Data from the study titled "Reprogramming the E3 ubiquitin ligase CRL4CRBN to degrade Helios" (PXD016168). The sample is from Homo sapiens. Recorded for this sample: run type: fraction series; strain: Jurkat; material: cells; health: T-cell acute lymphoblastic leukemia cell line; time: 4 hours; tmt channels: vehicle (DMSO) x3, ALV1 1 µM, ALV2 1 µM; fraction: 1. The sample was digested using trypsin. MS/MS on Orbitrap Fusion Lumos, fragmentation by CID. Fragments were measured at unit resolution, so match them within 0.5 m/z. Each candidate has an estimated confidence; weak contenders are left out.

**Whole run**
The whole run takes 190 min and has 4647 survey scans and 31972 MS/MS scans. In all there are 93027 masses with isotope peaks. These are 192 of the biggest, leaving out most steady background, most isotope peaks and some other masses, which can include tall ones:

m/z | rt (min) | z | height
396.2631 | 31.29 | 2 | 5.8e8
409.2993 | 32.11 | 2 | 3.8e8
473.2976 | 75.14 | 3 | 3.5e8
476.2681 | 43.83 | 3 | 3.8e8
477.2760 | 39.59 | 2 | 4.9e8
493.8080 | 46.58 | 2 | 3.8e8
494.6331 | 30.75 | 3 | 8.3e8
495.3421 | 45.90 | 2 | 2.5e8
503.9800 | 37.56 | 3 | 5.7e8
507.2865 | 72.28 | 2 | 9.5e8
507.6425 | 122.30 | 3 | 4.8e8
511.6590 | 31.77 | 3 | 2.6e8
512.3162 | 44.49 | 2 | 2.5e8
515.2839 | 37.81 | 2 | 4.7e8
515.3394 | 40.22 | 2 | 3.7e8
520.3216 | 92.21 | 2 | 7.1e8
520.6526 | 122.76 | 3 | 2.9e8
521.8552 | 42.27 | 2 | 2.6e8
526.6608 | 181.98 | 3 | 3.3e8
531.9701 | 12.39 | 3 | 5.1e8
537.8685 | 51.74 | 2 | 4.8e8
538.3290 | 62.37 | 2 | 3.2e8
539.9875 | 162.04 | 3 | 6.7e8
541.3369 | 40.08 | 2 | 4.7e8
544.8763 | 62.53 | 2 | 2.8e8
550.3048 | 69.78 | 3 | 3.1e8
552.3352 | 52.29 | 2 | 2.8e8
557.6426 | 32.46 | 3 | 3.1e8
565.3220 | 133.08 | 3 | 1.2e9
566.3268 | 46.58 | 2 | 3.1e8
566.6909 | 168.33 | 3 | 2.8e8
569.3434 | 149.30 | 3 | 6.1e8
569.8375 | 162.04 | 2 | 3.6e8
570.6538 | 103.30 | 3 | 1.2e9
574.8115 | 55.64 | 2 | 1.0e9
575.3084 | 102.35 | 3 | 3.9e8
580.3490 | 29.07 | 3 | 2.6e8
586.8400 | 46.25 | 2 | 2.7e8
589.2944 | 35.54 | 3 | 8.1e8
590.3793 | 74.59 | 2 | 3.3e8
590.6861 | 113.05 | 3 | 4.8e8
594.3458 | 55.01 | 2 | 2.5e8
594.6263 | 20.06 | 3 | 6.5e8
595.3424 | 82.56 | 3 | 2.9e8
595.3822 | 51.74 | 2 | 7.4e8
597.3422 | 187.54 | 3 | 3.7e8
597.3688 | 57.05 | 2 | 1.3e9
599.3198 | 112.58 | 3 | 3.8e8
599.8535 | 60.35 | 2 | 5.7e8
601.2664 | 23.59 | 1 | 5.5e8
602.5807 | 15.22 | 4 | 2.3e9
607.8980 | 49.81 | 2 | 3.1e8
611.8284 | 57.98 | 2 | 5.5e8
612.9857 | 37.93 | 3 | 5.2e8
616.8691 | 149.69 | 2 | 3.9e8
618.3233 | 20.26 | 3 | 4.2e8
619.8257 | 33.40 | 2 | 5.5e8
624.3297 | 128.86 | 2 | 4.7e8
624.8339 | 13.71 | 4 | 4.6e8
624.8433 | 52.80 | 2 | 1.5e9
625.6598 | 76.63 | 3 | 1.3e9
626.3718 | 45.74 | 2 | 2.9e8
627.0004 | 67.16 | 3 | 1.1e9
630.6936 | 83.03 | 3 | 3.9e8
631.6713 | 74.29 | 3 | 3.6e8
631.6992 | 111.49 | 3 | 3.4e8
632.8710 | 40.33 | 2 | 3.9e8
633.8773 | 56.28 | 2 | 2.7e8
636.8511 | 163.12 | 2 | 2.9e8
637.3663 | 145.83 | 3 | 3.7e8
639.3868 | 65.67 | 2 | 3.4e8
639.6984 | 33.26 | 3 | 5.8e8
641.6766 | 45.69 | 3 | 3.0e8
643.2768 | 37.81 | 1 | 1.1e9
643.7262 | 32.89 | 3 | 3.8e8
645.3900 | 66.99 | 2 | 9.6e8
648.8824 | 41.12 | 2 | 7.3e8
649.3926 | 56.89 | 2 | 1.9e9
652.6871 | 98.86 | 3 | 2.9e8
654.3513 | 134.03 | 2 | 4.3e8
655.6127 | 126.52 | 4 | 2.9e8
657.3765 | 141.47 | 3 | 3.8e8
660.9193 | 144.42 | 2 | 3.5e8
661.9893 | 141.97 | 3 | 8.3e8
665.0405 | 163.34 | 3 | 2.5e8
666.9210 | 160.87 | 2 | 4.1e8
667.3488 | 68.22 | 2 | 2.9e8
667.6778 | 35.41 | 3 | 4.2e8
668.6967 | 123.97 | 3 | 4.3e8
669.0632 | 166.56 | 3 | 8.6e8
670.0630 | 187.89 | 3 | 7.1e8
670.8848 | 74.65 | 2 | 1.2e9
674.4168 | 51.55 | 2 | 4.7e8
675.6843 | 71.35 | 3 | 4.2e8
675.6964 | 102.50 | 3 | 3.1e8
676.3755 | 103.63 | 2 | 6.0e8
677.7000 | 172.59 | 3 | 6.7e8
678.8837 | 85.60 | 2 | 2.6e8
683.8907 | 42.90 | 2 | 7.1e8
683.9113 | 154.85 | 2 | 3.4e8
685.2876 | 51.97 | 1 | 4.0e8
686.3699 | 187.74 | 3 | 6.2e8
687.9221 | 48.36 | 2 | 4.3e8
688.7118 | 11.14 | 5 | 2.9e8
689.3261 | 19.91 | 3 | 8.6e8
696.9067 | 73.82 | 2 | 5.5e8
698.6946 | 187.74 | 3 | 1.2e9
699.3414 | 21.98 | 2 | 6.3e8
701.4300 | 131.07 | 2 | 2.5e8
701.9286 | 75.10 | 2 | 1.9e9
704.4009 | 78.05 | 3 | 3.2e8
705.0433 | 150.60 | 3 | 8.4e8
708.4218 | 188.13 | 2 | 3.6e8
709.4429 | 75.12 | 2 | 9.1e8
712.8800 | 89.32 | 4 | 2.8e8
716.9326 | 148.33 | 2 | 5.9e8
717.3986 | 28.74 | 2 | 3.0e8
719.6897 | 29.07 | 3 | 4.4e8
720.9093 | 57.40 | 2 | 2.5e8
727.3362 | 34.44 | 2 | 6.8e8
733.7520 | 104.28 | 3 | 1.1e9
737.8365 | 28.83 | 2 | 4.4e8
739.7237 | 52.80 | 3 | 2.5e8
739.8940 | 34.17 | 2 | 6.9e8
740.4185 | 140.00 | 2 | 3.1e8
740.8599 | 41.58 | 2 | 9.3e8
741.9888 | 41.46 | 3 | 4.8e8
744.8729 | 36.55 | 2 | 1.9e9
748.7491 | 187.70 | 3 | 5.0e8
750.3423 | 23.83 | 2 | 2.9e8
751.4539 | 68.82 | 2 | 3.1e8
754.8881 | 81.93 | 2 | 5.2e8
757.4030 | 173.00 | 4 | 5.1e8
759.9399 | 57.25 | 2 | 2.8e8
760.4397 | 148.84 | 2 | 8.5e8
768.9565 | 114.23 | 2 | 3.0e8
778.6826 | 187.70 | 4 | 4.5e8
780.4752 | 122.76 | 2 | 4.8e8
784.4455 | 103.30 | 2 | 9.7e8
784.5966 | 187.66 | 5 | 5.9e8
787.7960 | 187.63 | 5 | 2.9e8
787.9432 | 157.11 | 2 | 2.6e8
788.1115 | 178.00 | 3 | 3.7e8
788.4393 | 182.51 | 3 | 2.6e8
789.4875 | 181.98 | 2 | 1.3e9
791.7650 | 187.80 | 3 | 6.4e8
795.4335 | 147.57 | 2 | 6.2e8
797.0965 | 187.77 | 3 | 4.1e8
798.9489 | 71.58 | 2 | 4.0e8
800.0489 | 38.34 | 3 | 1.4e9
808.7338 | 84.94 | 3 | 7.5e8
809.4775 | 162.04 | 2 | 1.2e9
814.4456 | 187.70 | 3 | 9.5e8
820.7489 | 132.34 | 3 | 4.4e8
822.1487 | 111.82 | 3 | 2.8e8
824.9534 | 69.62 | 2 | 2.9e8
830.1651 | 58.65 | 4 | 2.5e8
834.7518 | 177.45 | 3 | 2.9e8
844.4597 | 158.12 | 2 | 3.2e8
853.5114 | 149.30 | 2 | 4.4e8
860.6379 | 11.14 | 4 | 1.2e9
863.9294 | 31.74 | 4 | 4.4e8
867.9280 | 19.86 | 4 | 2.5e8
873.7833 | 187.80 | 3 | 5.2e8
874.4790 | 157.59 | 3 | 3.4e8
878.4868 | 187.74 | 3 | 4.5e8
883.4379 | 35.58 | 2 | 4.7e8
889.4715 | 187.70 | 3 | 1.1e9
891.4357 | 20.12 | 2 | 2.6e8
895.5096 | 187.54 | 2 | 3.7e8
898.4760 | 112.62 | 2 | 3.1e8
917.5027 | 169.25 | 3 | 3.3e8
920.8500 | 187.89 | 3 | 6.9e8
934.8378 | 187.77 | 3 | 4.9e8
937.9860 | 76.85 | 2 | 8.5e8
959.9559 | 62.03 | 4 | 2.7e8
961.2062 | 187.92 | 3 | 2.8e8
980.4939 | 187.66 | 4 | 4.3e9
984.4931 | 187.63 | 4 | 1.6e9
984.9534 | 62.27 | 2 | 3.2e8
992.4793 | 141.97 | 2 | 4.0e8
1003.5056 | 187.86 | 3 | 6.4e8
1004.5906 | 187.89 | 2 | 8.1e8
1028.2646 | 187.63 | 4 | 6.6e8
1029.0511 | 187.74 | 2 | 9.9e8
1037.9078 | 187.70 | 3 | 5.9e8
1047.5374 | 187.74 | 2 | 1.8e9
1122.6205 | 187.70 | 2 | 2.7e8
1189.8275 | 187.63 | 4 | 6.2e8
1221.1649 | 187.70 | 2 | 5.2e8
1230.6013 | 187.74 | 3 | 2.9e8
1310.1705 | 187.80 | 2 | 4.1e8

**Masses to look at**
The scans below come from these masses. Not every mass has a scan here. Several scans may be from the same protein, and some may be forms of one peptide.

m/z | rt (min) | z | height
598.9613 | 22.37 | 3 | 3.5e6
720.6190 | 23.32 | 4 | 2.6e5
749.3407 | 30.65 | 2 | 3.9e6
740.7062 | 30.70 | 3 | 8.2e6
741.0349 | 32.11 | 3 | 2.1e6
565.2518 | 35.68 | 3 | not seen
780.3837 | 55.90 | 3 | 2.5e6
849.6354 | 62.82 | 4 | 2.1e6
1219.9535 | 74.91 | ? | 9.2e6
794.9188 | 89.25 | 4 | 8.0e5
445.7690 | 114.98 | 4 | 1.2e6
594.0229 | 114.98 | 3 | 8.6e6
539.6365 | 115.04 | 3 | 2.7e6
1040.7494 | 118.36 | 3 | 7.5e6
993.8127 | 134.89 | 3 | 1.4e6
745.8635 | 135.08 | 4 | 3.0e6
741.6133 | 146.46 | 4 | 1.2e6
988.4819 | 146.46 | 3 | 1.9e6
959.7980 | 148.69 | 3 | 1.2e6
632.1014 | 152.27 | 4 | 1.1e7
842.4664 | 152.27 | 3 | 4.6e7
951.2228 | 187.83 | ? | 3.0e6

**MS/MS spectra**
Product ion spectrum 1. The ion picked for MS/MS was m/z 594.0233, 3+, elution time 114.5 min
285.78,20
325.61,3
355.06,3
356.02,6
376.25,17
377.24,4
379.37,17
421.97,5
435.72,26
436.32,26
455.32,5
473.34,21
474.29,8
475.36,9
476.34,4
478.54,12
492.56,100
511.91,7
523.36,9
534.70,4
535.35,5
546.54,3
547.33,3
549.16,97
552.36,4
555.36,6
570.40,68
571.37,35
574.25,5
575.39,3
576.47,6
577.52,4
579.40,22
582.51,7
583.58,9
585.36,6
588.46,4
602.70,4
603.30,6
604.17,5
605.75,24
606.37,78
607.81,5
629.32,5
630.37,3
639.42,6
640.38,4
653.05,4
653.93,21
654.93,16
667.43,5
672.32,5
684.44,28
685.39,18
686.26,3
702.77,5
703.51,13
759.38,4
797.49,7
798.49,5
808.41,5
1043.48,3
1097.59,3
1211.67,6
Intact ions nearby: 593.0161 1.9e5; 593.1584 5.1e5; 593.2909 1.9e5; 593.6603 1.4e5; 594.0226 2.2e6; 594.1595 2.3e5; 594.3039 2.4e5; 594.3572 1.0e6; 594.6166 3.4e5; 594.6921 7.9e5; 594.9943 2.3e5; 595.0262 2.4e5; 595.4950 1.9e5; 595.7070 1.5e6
Ions assigned: 376.25 (y1), 473.34 (y2), 570.40 (y3), 285.78 (y3(2+)), 684.44 (y4), 797.49 (y5), 576.47 (y8(2+)), 629.32 (b3), 379.37 (b4(2+)), 435.72 (b5(2+)), 492.56 (b6(2+)), 549.16 (b7(2+)), 605.75 (b8(2+)), 455.32 (y2-H2O), 552.36 (y3-H2O), 667.43 (y4-NH3), 377.24 (y1+i), 571.37 (y3+i)
Best candidate: [TMT6plex]-DFHQLLLNPPK[TMT6plex] (confidence 99%)
Protein: Serine/threonine-protein phosphatase 6 regulatory subunit 2 (PPP6R2, O75170)

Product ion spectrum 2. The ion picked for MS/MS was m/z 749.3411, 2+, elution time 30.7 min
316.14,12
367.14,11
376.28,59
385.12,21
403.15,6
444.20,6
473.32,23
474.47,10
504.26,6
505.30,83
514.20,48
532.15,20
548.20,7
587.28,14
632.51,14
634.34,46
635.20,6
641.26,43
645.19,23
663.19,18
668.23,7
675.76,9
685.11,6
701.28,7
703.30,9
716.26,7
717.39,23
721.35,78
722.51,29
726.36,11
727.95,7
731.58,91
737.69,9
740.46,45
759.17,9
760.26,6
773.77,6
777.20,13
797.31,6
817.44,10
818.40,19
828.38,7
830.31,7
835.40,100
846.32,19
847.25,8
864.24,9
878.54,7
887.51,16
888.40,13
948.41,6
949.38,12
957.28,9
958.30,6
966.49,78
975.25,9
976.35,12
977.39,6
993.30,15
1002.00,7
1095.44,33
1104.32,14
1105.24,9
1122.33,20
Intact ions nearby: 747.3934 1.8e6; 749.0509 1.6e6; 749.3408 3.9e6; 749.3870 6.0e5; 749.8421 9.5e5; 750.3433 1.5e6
Ions assigned: 376.28 (y1), 505.30 (y2), 634.34 (y3), 721.35 (y4), 835.40 (y5), 966.49 (y6), 1095.44 (y7), 548.20 (y7(2+)), 641.26 (y8(2+)), 403.15 (b3), 532.15 (b4), 663.19 (b5), 777.20 (b6), 864.24 (b7), 993.30 (b8), 1122.33 (b9), 703.30 (y4-H2O), 817.44 (y5-H2O), 818.40 (y5-NH3), 948.41 (y6-H2O), 949.38 (y6-NH3), 385.12 (b3-H2O), 514.20 (b4-H2O), 645.19 (b5-H2O), 759.17 (b6-H2O), 846.32 (b7-H2O), 975.25 (b8-H2O), 976.35 (b8-NH3), 1104.32 (b9-H2O), 504.26 (a4), 740.46 (precursor-H2O(2+)), 722.51 (y4+i), 977.39 (b8-NH3+i), 1105.24 (b9-H2O+i)
Best candidate: ESWEMNSEEK[TMT6plex] (confidence 99%)
Protein: Peptidyl-prolyl cis-trans isomerase FKBP4 (FKBP4, Q02790)

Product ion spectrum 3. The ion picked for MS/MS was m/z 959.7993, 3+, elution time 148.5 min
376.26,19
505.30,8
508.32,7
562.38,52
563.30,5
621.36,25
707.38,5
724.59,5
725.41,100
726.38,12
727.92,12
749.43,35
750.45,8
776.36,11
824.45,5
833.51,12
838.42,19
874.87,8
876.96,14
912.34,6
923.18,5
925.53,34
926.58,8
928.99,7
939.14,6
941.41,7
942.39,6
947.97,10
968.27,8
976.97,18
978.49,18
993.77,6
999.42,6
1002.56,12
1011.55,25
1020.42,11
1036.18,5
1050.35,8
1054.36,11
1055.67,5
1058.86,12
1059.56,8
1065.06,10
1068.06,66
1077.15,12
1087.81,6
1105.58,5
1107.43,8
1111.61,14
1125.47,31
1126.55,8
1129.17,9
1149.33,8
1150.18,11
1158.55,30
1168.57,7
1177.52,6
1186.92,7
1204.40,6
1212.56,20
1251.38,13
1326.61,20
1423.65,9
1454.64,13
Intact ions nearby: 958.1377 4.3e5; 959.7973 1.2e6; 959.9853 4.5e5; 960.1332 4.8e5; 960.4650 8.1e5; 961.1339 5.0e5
Ions assigned: 376.26 (y1), 505.30 (y2), 562.38 (y3), 725.41 (y4), 838.42 (y5), 925.53 (y6), 1111.61 (y8), 1168.57 (y9), 1423.65 (y12), 833.51 (y14(2+)), 876.96 (y15(2+)), 1065.06 (y19(2+)), 1129.17 (y20(2+)), 508.32 (b2), 621.36 (b3), 749.43 (b4), 978.49 (b7), 1125.47 (b8), 1212.56 (b9), 1454.64 (b11), 727.92 (b11(2+)), 912.34 (b16(2+)), 976.97 (b17(2+)), 1020.42 (b18(2+)), 1077.15 (b19(2+)), 1158.55 (b20(2+)), 707.38 (y4-H2O), 824.45 (y14-H2O(2+)), 941.41 (y16-H2O(2+)), 874.87 (b15-H2O(2+)), 1011.55 (b18-H2O(2+)), 1068.06 (b19-H2O(2+)), 776.36 (y13(2+) or b12(2+)), 1251.38 (y22(2+) or b22(2+)), 1326.61 (y11 or b10), 563.30 (y3+i), 726.38 (y4+i), 750.45 (b4+i), 926.58 (y6+i), 1126.55 (b8+i)
Best candidate: [TMT6plex]-FMIQGGDFSNQN[Ammonia-loss]GTGGESIYGEK[TMT6plex] (confidence 65%) or [TMT6plex]-FMIQGGDFSN[Ammonia-loss]QNGTGGESIYGEK[TMT6plex] (confidence 5%)
Positional isomers that this scan does not fully resolve.
Protein: Peptidyl-prolyl cis-trans isomerase D (PPID, Q08752), if the peptide is right

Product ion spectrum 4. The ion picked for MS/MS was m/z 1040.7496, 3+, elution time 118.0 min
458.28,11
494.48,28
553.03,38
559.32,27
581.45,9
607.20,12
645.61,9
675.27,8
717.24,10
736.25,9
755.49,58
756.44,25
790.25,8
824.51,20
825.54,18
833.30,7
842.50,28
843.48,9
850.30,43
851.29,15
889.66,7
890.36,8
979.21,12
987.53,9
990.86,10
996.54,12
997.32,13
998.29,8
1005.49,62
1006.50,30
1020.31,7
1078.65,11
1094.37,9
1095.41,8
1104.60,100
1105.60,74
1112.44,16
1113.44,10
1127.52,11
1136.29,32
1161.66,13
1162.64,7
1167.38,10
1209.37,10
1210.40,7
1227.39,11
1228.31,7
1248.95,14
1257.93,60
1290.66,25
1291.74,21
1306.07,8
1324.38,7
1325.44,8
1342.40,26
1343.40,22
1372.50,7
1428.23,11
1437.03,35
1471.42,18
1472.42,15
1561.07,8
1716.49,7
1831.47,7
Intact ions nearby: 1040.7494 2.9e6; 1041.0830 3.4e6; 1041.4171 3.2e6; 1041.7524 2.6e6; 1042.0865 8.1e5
Ions assigned: 607.20 (y5), 736.25 (y6), 850.30 (y7), 997.32 (y8), 1112.44 (y9), 1227.39 (y10), 1342.40 (y11), 1471.42 (y12), 458.28 (b2), 559.32 (b3), 755.49 (b5), 842.50 (b6), 1104.60 (b8), 553.03 (b8(2+)), 1161.66 (b9), 581.45 (b9(2+)), 1290.66 (b10), 890.36 (b14(2+)), 1136.29 (b18(2+)), 1257.93 (b20(2+)), 1372.50 (b22(2+)), 1437.03 (b23(2+)), 833.30 (y7-NH3), 1094.37 (y9-H2O), 1209.37 (y10-H2O), 1324.38 (y11-H2O), 1325.44 (y11-NH3), 824.51 (b6-H2O), 987.53 (b7-H2O), 756.44 (b5+i), 843.48 (b6+i), 851.29 (y7+i), 998.29 (y8+i), 1105.60 (b8+i), 1113.44 (y9+i), 1162.64 (b9+i), 1228.31 (y10+i), 1291.74 (b10+i), 1343.40 (y11+i), 1472.42 (y12+i)
Best candidate: [TMT6plex]-VETPVSYVGEDDEEDDDFNENDEDD (confidence 99%)
Protein: Transcription factor Dp-1 (TFDP1, Q14186)

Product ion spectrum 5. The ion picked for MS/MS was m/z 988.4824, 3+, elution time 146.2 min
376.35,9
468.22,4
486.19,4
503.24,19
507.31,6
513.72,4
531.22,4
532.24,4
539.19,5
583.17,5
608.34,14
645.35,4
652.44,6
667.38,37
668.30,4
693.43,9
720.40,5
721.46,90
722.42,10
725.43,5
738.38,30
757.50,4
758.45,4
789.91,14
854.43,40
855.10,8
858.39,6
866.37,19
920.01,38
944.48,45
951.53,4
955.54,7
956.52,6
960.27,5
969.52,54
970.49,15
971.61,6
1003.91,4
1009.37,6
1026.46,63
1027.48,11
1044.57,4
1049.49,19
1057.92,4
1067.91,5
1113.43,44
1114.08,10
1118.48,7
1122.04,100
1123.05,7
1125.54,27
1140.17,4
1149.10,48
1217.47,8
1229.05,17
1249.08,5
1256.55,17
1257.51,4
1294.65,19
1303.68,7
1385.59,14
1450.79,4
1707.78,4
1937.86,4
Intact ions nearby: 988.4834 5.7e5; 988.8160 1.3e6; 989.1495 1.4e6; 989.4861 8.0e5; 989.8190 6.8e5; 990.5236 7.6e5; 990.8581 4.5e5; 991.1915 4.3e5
Ions assigned: 376.35 (y1), 507.31 (y2), 667.38 (y3), 738.38 (y4), 866.37 (y5), 1026.46 (y6), 513.72 (y6(2+)), 1125.54 (y7), 1256.55 (y8), 1385.59 (y9), 757.50 (y10(2+)), 1122.04 (y17(2+)), 608.34 (b4), 721.46 (b5), 1044.57 (b8), 1303.68 (b11), 652.44 (b11(2+)), 1450.79 (b12), 789.91 (b13(2+)), 1707.78 (b14), 854.43 (b14(2+)), 920.01 (b15(2+)), 1937.86 (b16), 969.52 (b16(2+)), 1049.49 (b17(2+)), 1113.43 (b18(2+)), 1149.10 (b19(2+)), 1229.05 (b20(2+)), 1294.65 (b21(2+)), 720.40 (y4-H2O), 1009.37 (y6-NH3), 951.53 (y14-H2O(2+)), 1140.17 (b19-H2O(2+)), 693.43 (a5 or y9(2+)), 668.30 (y3+i), 722.42 (b5+i), 1027.48 (y6+i), 1257.51 (y8+i)
Best candidate: [TMT6plex]-HLGAIPPESGDFQEMVC[Carbamidomethyl]QAC[Carbamidomethyl]MK[TMT6plex] (confidence 99%)
Protein: Putative E3 ubiquitin-protein ligase UBR7 (UBR7, Q8N806)

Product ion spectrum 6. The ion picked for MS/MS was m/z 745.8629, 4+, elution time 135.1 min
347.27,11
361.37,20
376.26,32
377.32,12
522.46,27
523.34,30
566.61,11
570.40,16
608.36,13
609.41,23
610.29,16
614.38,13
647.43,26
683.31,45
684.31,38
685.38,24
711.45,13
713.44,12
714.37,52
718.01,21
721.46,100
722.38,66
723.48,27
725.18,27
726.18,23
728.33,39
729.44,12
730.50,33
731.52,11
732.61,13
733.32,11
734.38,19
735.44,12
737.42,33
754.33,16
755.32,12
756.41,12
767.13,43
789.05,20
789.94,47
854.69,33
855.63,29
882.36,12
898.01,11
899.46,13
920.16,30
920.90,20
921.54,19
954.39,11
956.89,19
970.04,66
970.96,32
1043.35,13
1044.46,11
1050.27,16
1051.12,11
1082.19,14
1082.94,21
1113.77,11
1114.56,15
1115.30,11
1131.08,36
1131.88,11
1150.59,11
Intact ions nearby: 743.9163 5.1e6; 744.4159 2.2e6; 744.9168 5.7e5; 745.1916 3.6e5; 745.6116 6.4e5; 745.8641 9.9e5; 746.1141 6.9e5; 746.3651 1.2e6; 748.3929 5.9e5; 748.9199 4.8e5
Ions assigned: 376.26 (y1), 523.34 (y2), 683.31 (y3), 754.33 (y4), 882.36 (y5), 608.36 (b4), 721.46 (b5), 361.37 (b5(2+)), 566.61 (b9(2+)), 789.94 (b13(2+)), 854.69 (b14(2+)), 920.16 (b15(2+)), 1113.77 (b18(2+) or b9-H2O), 377.32 (y1+i)
Best candidate: [TMT6plex]-HLGAIPPESGDFQEMVC[Carbamidomethyl]QAC[Carbamidomethyl]M[Oxidation]K[TMT6plex] isolated at M+1 (confidence 98%)
Protein: Putative E3 ubiquitin-protein ligase UBR7 (UBR7, Q8N806)

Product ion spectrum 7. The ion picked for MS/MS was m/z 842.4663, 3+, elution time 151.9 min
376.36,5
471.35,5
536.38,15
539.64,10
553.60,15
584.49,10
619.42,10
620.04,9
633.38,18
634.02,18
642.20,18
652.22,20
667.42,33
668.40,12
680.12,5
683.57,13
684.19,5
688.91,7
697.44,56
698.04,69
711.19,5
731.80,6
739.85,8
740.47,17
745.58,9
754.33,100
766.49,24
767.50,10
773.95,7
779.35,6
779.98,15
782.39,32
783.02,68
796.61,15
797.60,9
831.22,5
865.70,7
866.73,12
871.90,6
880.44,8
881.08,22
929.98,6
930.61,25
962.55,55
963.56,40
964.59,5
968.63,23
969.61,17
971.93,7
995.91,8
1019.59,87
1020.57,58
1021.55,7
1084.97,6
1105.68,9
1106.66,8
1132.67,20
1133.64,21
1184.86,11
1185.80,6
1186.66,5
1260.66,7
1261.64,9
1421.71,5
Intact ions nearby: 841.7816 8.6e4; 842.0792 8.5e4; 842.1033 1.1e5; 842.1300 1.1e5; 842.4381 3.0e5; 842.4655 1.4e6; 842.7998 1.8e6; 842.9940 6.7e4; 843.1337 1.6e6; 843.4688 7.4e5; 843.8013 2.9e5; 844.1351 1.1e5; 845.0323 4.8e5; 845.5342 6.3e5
Ions assigned: 376.36 (y1), 536.38 (y2), 667.42 (y3), 766.49 (y4), 962.55 (y6), 1019.59 (y7), 1132.67 (y8), 1260.66 (y9), 711.19 (y10(2+)), 779.35 (y11(2+)), 471.35 (b2), 584.49 (b3), 796.61 (b5), 968.63 (b7), 1105.68 (b8), 553.60 (b8(2+)), 633.38 (b9(2+)), 754.33 (b11(2+)), 782.39 (b12(2+)), 831.22 (b13(2+)), 880.44 (b14(2+)), 929.98 (b15(2+)), 995.91 (b16(2+)), 697.44 (b10(2+) or b4), 668.40 (y3+i), 767.50 (y4+i), 797.60 (b5+i), 963.56 (y6+i), 969.61 (b7+i), 1020.57 (y7+i), 1106.66 (b8+i)
Best candidate: [TMT6plex]-QLILVGDHC[Carbamidomethyl]QLGPVVMC[Carbamidomethyl]K[TMT6plex] (confidence 99%)
Protein: Regulator of nonsense transcripts 1 (UPF1, Q92900)

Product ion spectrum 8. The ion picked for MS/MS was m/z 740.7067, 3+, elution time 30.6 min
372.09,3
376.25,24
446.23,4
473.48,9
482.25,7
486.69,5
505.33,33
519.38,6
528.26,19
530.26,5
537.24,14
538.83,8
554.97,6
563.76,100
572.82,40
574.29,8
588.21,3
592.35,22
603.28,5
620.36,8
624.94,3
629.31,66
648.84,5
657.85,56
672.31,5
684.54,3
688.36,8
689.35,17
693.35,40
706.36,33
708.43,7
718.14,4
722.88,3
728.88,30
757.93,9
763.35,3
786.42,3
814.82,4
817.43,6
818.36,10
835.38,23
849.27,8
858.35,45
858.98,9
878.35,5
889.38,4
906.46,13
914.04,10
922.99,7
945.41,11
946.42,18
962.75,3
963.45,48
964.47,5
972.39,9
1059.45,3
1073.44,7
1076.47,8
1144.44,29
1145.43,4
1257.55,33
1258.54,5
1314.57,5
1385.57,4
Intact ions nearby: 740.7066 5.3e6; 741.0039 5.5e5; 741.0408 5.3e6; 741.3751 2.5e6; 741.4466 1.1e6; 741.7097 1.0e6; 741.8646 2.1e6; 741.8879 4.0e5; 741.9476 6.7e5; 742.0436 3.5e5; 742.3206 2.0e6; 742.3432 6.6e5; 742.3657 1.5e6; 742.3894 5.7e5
Ions assigned: 376.25 (y1), 505.33 (y2), 592.35 (y3), 706.36 (y4), 835.38 (y5), 906.46 (y6), 963.45 (y7), 482.25 (y7(2+)), 1076.47 (y8), 538.83 (y8(2+)), 624.94 (y10(2+)), 446.23 (b2), 672.31 (b4), 786.42 (b5), 972.39 (b7), 1073.44 (b8), 537.24 (b8(2+)), 1144.44 (b9), 572.82 (b9(2+)), 1257.55 (b10), 629.31 (b10(2+)), 1314.57 (b11), 657.85 (b11(2+)), 1385.57 (b12), 693.35 (b12(2+)), 757.93 (b13(2+)), 814.82 (b14(2+)), 858.35 (b15(2+)), 922.99 (b16(2+)), 688.36 (y4-H2O), 817.43 (y5-H2O), 818.36 (y5-NH3), 889.38 (y6-NH3), 945.41 (y7-H2O), 946.42 (y7-NH3), 528.26 (b8-H2O(2+)), 563.76 (b9-H2O(2+)), 620.36 (b10-H2O(2+)), 648.84 (b11-H2O(2+)), 914.04 (b16-H2O(2+)), 689.35 (y11(2+) or y4-NH3), 964.47 (y7+i), 1145.43 (b9+i), 1258.54 (b10+i)
Best candidate: [TMT6plex]-DTPENGETAIGAENSEK[TMT6plex] (confidence 99%)
Protein: Formin-binding protein 4 (FNBP4, Q8N3X1)

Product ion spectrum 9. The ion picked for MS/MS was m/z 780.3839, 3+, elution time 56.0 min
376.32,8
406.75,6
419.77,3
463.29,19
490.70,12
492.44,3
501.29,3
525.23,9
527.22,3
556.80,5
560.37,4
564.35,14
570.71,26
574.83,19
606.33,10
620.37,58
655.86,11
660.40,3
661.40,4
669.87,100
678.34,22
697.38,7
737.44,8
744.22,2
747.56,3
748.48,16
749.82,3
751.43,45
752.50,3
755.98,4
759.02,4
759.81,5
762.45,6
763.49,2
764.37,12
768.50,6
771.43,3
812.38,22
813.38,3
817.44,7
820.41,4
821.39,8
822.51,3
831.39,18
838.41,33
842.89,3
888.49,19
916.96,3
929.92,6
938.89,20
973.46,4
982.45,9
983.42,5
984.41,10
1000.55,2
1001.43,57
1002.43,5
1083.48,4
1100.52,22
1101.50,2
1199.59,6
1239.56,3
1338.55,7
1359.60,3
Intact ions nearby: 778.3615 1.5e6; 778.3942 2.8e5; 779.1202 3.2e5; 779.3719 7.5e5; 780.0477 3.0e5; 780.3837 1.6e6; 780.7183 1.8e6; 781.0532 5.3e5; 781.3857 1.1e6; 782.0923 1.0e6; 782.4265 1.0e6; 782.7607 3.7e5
Ions assigned: 376.32 (y1), 463.29 (y2), 564.35 (y3), 678.34 (y4), 838.41 (y5), 419.77 (y5(2+)), 1001.43 (y6), 501.29 (y6(2+)), 1100.52 (y7), 1199.59 (y8), 1359.60 (y9), 764.37 (y11(2+)), 560.37 (b3), 697.38 (b4), 812.38 (b5), 406.75 (b5(2+)), 490.70 (b7(2+)), 570.71 (b8(2+)), 1239.56 (b9), 620.37 (b9(2+)), 1338.55 (b10), 669.87 (b10(2+)), 751.43 (b11(2+)), 831.39 (b12(2+)), 888.49 (b13(2+)), 938.89 (b14(2+)), 982.45 (b15(2+)), 660.40 (y4-H2O), 820.41 (y5-H2O), 821.39 (y5-NH3), 984.41 (y6-NH3), 1083.48 (y7-NH3), 929.92 (b14-H2O(2+)), 973.46 (b15-H2O(2+)), 813.38 (b5+i), 822.51 (y5-NH3+i), 1002.43 (y6+i), 1101.50 (y7+i)
Best candidate: [TMT6plex]-C[Carbamidomethyl]GIHDPAC[Carbamidomethyl]VVYC[Carbamidomethyl]NTSK[TMT6plex] (confidence 99%)
Protein: Regulator of nonsense transcripts 1 (UPF1, Q92900)

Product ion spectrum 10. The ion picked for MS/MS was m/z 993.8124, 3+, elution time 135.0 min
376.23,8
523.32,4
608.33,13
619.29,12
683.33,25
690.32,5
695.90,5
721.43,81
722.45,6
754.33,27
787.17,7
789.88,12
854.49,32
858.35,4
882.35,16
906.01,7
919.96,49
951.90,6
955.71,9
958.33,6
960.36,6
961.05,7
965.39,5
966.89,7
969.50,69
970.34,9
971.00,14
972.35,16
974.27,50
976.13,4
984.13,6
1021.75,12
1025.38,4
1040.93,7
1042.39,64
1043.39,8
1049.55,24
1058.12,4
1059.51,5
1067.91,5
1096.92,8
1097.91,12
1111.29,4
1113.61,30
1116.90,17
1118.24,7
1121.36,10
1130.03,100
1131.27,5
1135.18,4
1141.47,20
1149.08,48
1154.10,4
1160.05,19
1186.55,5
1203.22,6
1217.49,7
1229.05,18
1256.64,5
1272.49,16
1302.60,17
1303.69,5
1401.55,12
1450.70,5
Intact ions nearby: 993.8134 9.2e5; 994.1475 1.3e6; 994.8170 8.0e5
Relative to scan 5, this peptide measures about 15.99 Da heavier. The peaks in common include scan 5's b13(2+), b14(2+), b15(2+), b16(2+), b17(2+), b19(2+), b20(2+) and y1. Shifted by that mass, divided by the ion's charge: that scan's b21(2+) to 1302.60, y2 to 523.32, y3 to 683.33, y4 to 754.33, y5 to 882.35.
Ions assigned: 376.23 (y1), 523.32 (y2), 683.33 (y3), 754.33 (y4), 882.35 (y5), 1042.39 (y6), 1141.47 (y7), 1272.49 (y8), 1401.55 (y9), 1130.03 (y17(2+)), 1186.55 (y18(2+)), 608.33 (b4), 721.43 (b5), 1450.70 (b12), 789.88 (b13(2+)), 854.49 (b14(2+)), 919.96 (b15(2+)), 969.50 (b16(2+)), 1049.55 (b17(2+)), 1149.08 (b19(2+)), 1229.05 (b20(2+)), 1302.60 (b21(2+)), 1025.38 (y6-NH3), 1113.61 (b18(2+) or b9-H2O), 722.45 (b5+i), 1043.39 (y6+i)
Best candidate: [TMT6plex]-HLGAIPPESGDFQEMVC[Carbamidomethyl]QAC[Carbamidomethyl]M[Oxidation]K[TMT6plex] (confidence 99%)
Protein: Putative E3 ubiquitin-protein ligase UBR7 (UBR7, Q8N806)

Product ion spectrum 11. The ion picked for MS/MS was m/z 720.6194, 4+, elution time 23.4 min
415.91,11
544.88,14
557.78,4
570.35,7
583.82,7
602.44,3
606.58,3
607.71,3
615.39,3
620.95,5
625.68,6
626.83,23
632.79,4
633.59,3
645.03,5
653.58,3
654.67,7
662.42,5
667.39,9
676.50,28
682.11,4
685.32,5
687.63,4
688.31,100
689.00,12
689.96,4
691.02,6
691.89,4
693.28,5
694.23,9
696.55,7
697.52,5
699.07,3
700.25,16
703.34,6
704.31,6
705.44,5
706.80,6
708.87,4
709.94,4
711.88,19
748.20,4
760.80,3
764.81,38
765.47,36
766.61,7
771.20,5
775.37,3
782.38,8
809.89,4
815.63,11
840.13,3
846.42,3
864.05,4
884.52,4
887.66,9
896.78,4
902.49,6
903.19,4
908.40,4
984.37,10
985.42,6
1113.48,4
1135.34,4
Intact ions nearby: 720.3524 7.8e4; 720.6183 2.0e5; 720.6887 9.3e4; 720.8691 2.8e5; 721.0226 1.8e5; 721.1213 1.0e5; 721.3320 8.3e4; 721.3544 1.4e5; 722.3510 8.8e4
Ions assigned: 415.91 (y3(2+)), 544.88 (y5(2+)), 764.81 (y9(2+)), 815.63 (y10(2+)), 700.25 (y14(3+)), 570.35 (b3), 667.39 (b4), 782.38 (b5), 984.37 (b7), 1113.48 (b8), 676.50 (b10(2+)), 626.83 (y12-H2O(3+)), 694.23 (y14-H2O(3+)), 887.66 (b14-H2O(2+)), 985.42 (b7+i)
Best candidate: [TMT6plex]-NPEPDSDEHTPVEDEEPK[TMT6plex]K[TMT6plex] (confidence 99%)
Protein: NF-kappa-B-activating protein (NKAP, Q8N5F7)

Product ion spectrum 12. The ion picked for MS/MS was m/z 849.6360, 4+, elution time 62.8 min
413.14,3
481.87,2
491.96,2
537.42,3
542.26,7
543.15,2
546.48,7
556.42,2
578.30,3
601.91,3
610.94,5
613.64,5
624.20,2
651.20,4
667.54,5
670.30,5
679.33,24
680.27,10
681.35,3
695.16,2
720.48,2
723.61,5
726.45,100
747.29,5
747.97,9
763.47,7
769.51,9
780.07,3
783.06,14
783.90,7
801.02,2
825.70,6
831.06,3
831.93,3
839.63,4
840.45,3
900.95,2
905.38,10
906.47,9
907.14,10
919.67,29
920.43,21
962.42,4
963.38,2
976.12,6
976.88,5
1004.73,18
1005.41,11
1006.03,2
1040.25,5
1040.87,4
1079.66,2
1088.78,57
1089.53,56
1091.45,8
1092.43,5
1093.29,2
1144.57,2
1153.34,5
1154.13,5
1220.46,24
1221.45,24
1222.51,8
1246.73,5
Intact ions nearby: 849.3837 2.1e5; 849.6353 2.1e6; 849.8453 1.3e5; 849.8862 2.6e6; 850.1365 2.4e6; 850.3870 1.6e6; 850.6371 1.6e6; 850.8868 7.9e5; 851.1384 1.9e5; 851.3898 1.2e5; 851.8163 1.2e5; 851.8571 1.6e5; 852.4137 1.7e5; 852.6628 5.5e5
Ions assigned: 783.06 (y11(2+)), 919.67 (y13(2+)), 976.12 (y14(2+)), 1004.73 (y15(2+)), 1088.78 (y17(2+)), 726.45 (y17(3+)), 578.30 (b3), 679.33 (b4), 905.38 (b6), 962.42 (b7), 1091.45 (b8), 1220.46 (b9), 680.27 (b4+i), 963.38 (b7+i), 1092.43 (b8+i)
Best candidate: [TMT6plex]-STC[Carbamidomethyl]TPEGEEPAGIC[Carbamidomethyl]LAC[Carbamidomethyl]SYEC[Carbamidomethyl]HGSHK[TMT6plex] (confidence 99%)
Protein: Putative E3 ubiquitin-protein ligase UBR7 (UBR7, Q8N806)

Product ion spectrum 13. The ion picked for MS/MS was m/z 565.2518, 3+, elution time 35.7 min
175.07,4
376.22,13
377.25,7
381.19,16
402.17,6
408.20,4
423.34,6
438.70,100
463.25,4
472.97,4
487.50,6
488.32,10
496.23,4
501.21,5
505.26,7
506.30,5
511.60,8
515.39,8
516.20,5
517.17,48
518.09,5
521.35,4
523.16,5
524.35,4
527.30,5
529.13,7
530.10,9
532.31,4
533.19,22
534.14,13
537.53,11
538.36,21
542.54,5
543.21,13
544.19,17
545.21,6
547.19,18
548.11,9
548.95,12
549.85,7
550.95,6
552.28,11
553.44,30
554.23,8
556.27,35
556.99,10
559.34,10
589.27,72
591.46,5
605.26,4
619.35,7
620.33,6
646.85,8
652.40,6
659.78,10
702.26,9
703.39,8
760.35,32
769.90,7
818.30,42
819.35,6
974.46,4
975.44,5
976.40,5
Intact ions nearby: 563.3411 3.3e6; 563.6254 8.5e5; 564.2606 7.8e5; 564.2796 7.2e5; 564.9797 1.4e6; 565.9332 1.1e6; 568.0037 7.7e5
Ions assigned: no ion series assigned
Best candidate: unknown

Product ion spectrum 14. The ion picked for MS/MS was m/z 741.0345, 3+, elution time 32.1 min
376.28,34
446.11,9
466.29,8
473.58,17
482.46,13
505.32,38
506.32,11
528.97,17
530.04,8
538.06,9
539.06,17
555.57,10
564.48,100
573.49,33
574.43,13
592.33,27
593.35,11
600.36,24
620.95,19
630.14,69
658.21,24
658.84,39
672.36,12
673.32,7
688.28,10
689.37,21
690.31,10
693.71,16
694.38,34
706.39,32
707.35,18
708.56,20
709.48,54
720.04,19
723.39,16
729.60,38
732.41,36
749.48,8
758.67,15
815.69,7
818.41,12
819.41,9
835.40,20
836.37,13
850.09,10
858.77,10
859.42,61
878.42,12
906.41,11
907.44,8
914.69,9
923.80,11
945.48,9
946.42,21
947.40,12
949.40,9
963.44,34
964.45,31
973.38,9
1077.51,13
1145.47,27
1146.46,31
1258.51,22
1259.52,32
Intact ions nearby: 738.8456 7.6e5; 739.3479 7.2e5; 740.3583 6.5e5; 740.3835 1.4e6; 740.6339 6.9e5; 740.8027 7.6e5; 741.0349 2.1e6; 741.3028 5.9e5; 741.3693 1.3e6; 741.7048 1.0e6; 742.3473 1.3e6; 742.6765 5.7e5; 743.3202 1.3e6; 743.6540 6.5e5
Relative to scan 8, the neutral mass is about 0.98 Da heavier. Recurring here: scan 8's y2, y3, y4, y5, y6, y7, y7(2+) and y8(2+).
Ions assigned: 376.28 (y1), 505.32 (y2), 592.33 (y3), 706.39 (y4), 835.40 (y5), 906.41 (y6), 963.44 (y7), 482.46 (y7(2+)), 539.06 (y8(2+)), 446.11 (b2), 672.36 (b4), 973.38 (b7), 1145.47 (b9), 573.49 (b9(2+)), 1258.51 (b10), 630.14 (b10(2+)), 658.21 (b11(2+)), 758.67 (b13(2+)), 815.69 (b14(2+)), 818.41 (y5-NH3), 946.42 (y7-NH3), 564.48 (b9-H2O(2+)), 620.95 (b10-H2O(2+)), 749.48 (b13-H2O(2+)), 850.09 (b15-H2O(2+)), 689.37 (y11(2+) or y4-NH3), 506.32 (y2+i), 593.35 (y3+i), 707.35 (y4+i), 836.37 (y5+i), 907.44 (y6+i), 947.40 (y7-NH3+i)
Best candidate: [TMT6plex]-DTPEN[Deamidated]GETAIGAENSEK[TMT6plex] (confidence 85%)
Protein: Formin-binding protein 4 (FNBP4, Q8N3X1)

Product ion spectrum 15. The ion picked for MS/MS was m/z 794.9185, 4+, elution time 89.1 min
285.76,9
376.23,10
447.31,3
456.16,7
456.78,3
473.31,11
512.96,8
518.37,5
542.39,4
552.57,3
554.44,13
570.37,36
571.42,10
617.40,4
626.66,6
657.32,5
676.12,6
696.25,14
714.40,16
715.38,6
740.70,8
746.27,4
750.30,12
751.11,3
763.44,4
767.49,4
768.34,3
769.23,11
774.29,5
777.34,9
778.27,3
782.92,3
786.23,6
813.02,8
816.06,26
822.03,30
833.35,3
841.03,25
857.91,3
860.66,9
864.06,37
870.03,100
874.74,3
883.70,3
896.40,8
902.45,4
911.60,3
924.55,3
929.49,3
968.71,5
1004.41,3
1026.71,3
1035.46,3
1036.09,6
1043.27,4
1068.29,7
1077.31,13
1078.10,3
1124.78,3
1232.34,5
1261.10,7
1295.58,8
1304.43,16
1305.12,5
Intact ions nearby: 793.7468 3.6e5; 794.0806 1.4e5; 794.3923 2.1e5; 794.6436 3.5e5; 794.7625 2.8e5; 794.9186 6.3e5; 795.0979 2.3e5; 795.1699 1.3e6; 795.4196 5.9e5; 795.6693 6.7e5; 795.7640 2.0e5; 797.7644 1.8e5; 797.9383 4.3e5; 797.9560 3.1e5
Ions assigned: 376.23 (y1), 473.31 (y2), 570.37 (y3), 285.76 (y3(2+)), 657.32 (y4), 714.40 (y5), 929.49 (y8), 777.34 (y13(2+)), 1035.46 (y15(2+)), 1077.31 (y16(2+)), 774.29 (b5), 554.44 (b8(2+)), 813.02 (b10(2+)), 1043.27 (b14(2+)), 769.23 (b16(3+)), 1232.34 (b18(2+)), 822.03 (b18(3+)), 841.03 (b19(3+)), 1304.43 (b20(2+)), 870.03 (b20(3+)), 767.49 (y6-H2O), 750.30 (b15(3+) or y17-H2O(3+)), 864.06 (b20-H2O(3+) or b20-NH3(3+)), 1295.58 (b20-NH3(2+) or b20-H2O(2+)), 571.42 (y3+i), 715.38 (y5+i)
Best candidate: [TMT6plex]-VGEVC[Carbamidomethyl]HIT[Dehydrated]C[Carbamidomethyl]K[TMT6plex]PEYAYGSAGSPPK[TMT6plex] (confidence 80%) or [TMT6plex]-VGEVC[Carbamidomethyl]HITC[Carbamidomethyl]K[TMT6plex]PE[Dehydrated]YAYGSAGSPPK[TMT6plex] (confidence 5%)
Positional isomers that this scan does not fully resolve.
Protein: Peptidyl-prolyl cis-trans isomerase FKBP4 (FKBP4, Q02790)

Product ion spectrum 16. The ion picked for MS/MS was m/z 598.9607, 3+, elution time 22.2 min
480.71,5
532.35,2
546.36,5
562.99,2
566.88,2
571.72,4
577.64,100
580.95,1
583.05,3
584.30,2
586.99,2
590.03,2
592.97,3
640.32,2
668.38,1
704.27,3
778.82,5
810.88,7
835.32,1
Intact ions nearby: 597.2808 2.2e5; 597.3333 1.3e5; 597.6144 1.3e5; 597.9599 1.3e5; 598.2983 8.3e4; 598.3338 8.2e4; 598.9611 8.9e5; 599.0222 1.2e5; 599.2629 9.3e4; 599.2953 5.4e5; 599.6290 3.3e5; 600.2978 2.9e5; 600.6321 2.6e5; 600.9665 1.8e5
Ions assigned: 704.27 (y6), 480.71 (b7(2+)), 546.36 (b8(2+)), 810.88 (b13(2+))
Best candidate: [TMT6plex]-REGTGTEMPM[Oxidation]IGDR (confidence 85%)
Protein: Peptidyl-prolyl cis-trans isomerase FKBP4 (FKBP4, Q02790)

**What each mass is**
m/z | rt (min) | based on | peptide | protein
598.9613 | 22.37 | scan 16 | [TMT6plex]-REGTGTEMPM[Oxidation]IGDR | FKBP4
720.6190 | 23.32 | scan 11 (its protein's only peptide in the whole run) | [TMT6plex]-NPEPDSDEHTPVEDEEPK[TMT6plex]K[TMT6plex] | NKAP (rests on one peptide)
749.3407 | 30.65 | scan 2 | ESWEMNSEEK[TMT6plex] | FKBP4
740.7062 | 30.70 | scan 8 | [TMT6plex]-DTPENGETAIGAENSEK[TMT6plex] | FNBP4
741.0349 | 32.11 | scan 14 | [TMT6plex]-DTPEN[Deamidated]GETAIGAENSEK[TMT6plex] | FNBP4
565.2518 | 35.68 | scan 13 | unknown | -
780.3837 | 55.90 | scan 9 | [TMT6plex]-C[Carbamidomethyl]GIHDPAC[Carbamidomethyl]VVYC[Carbamidomethyl]NTSK[TMT6plex] | UPF1
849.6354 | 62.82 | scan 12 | [TMT6plex]-STC[Carbamidomethyl]TPEGEEPAGIC[Carbamidomethyl]LAC[Carbamidomethyl]SYEC[Carbamidomethyl]HGSHK[TMT6plex] | UBR7
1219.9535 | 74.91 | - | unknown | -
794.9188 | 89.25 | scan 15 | [TMT6plex]-VGEVC[Carbamidomethyl]HIT[Dehydrated]C[Carbamidomethyl]K[TMT6plex]PEYAYGSAGSPPK[TMT6plex] (site uncertain) | FKBP4
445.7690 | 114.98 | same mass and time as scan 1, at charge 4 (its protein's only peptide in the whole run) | [TMT6plex]-DFHQLLLNPPK[TMT6plex] | PPP6R2 (rests on one peptide)
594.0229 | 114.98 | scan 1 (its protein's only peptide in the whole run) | [TMT6plex]-DFHQLLLNPPK[TMT6plex] | PPP6R2 (rests on one peptide)
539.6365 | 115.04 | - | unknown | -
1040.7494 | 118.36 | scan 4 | [TMT6plex]-VETPVSYVGEDDEEDDDFNENDEDD | TFDP1
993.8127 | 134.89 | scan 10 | [TMT6plex]-HLGAIPPESGDFQEMVC[Carbamidomethyl]QAC[Carbamidomethyl]M[Oxidation]K[TMT6plex] | UBR7
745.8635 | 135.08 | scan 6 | [TMT6plex]-HLGAIPPESGDFQEMVC[Carbamidomethyl]QAC[Carbamidomethyl]M[Oxidation]K[TMT6plex] isolated at M+1 | UBR7
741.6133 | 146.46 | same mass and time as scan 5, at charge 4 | [TMT6plex]-HLGAIPPESGDFQEMVC[Carbamidomethyl]QAC[Carbamidomethyl]MK[TMT6plex] | UBR7
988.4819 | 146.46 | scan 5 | [TMT6plex]-HLGAIPPESGDFQEMVC[Carbamidomethyl]QAC[Carbamidomethyl]MK[TMT6plex] | UBR7
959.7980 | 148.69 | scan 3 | [TMT6plex]-FMIQGGDFSNQN[Ammonia-loss]GTGGESIYGEK[TMT6plex] (uncertain) | PPID, if the peptide is right
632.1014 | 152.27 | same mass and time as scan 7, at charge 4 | [TMT6plex]-QLILVGDHC[Carbamidomethyl]QLGPVVMC[Carbamidomethyl]K[TMT6plex] | UPF1
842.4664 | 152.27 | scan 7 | [TMT6plex]-QLILVGDHC[Carbamidomethyl]QLGPVVMC[Carbamidomethyl]K[TMT6plex] | UPF1
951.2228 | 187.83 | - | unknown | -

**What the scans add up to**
- Scans 2, 15 and 16: 3 peptides of Peptidyl-prolyl cis-trans isomerase FKBP4 (FKBP4, Q02790). These scans cover residues 39-52, 99-121 and 257-266 of its 459 residues.
- Scans 5, 6, 10 and 12: 2 peptides of Putative E3 ubiquitin-protein ligase UBR7 (UBR7, Q8N806). These scans cover residues 62-87 and 166-187 of its 425 residues.
- Scans 7 and 9: 2 peptides of Regulator of nonsense transcripts 1 (UPF1, Q92900). These scans cover residues 126-141 and 667-684 of its 1129 residues.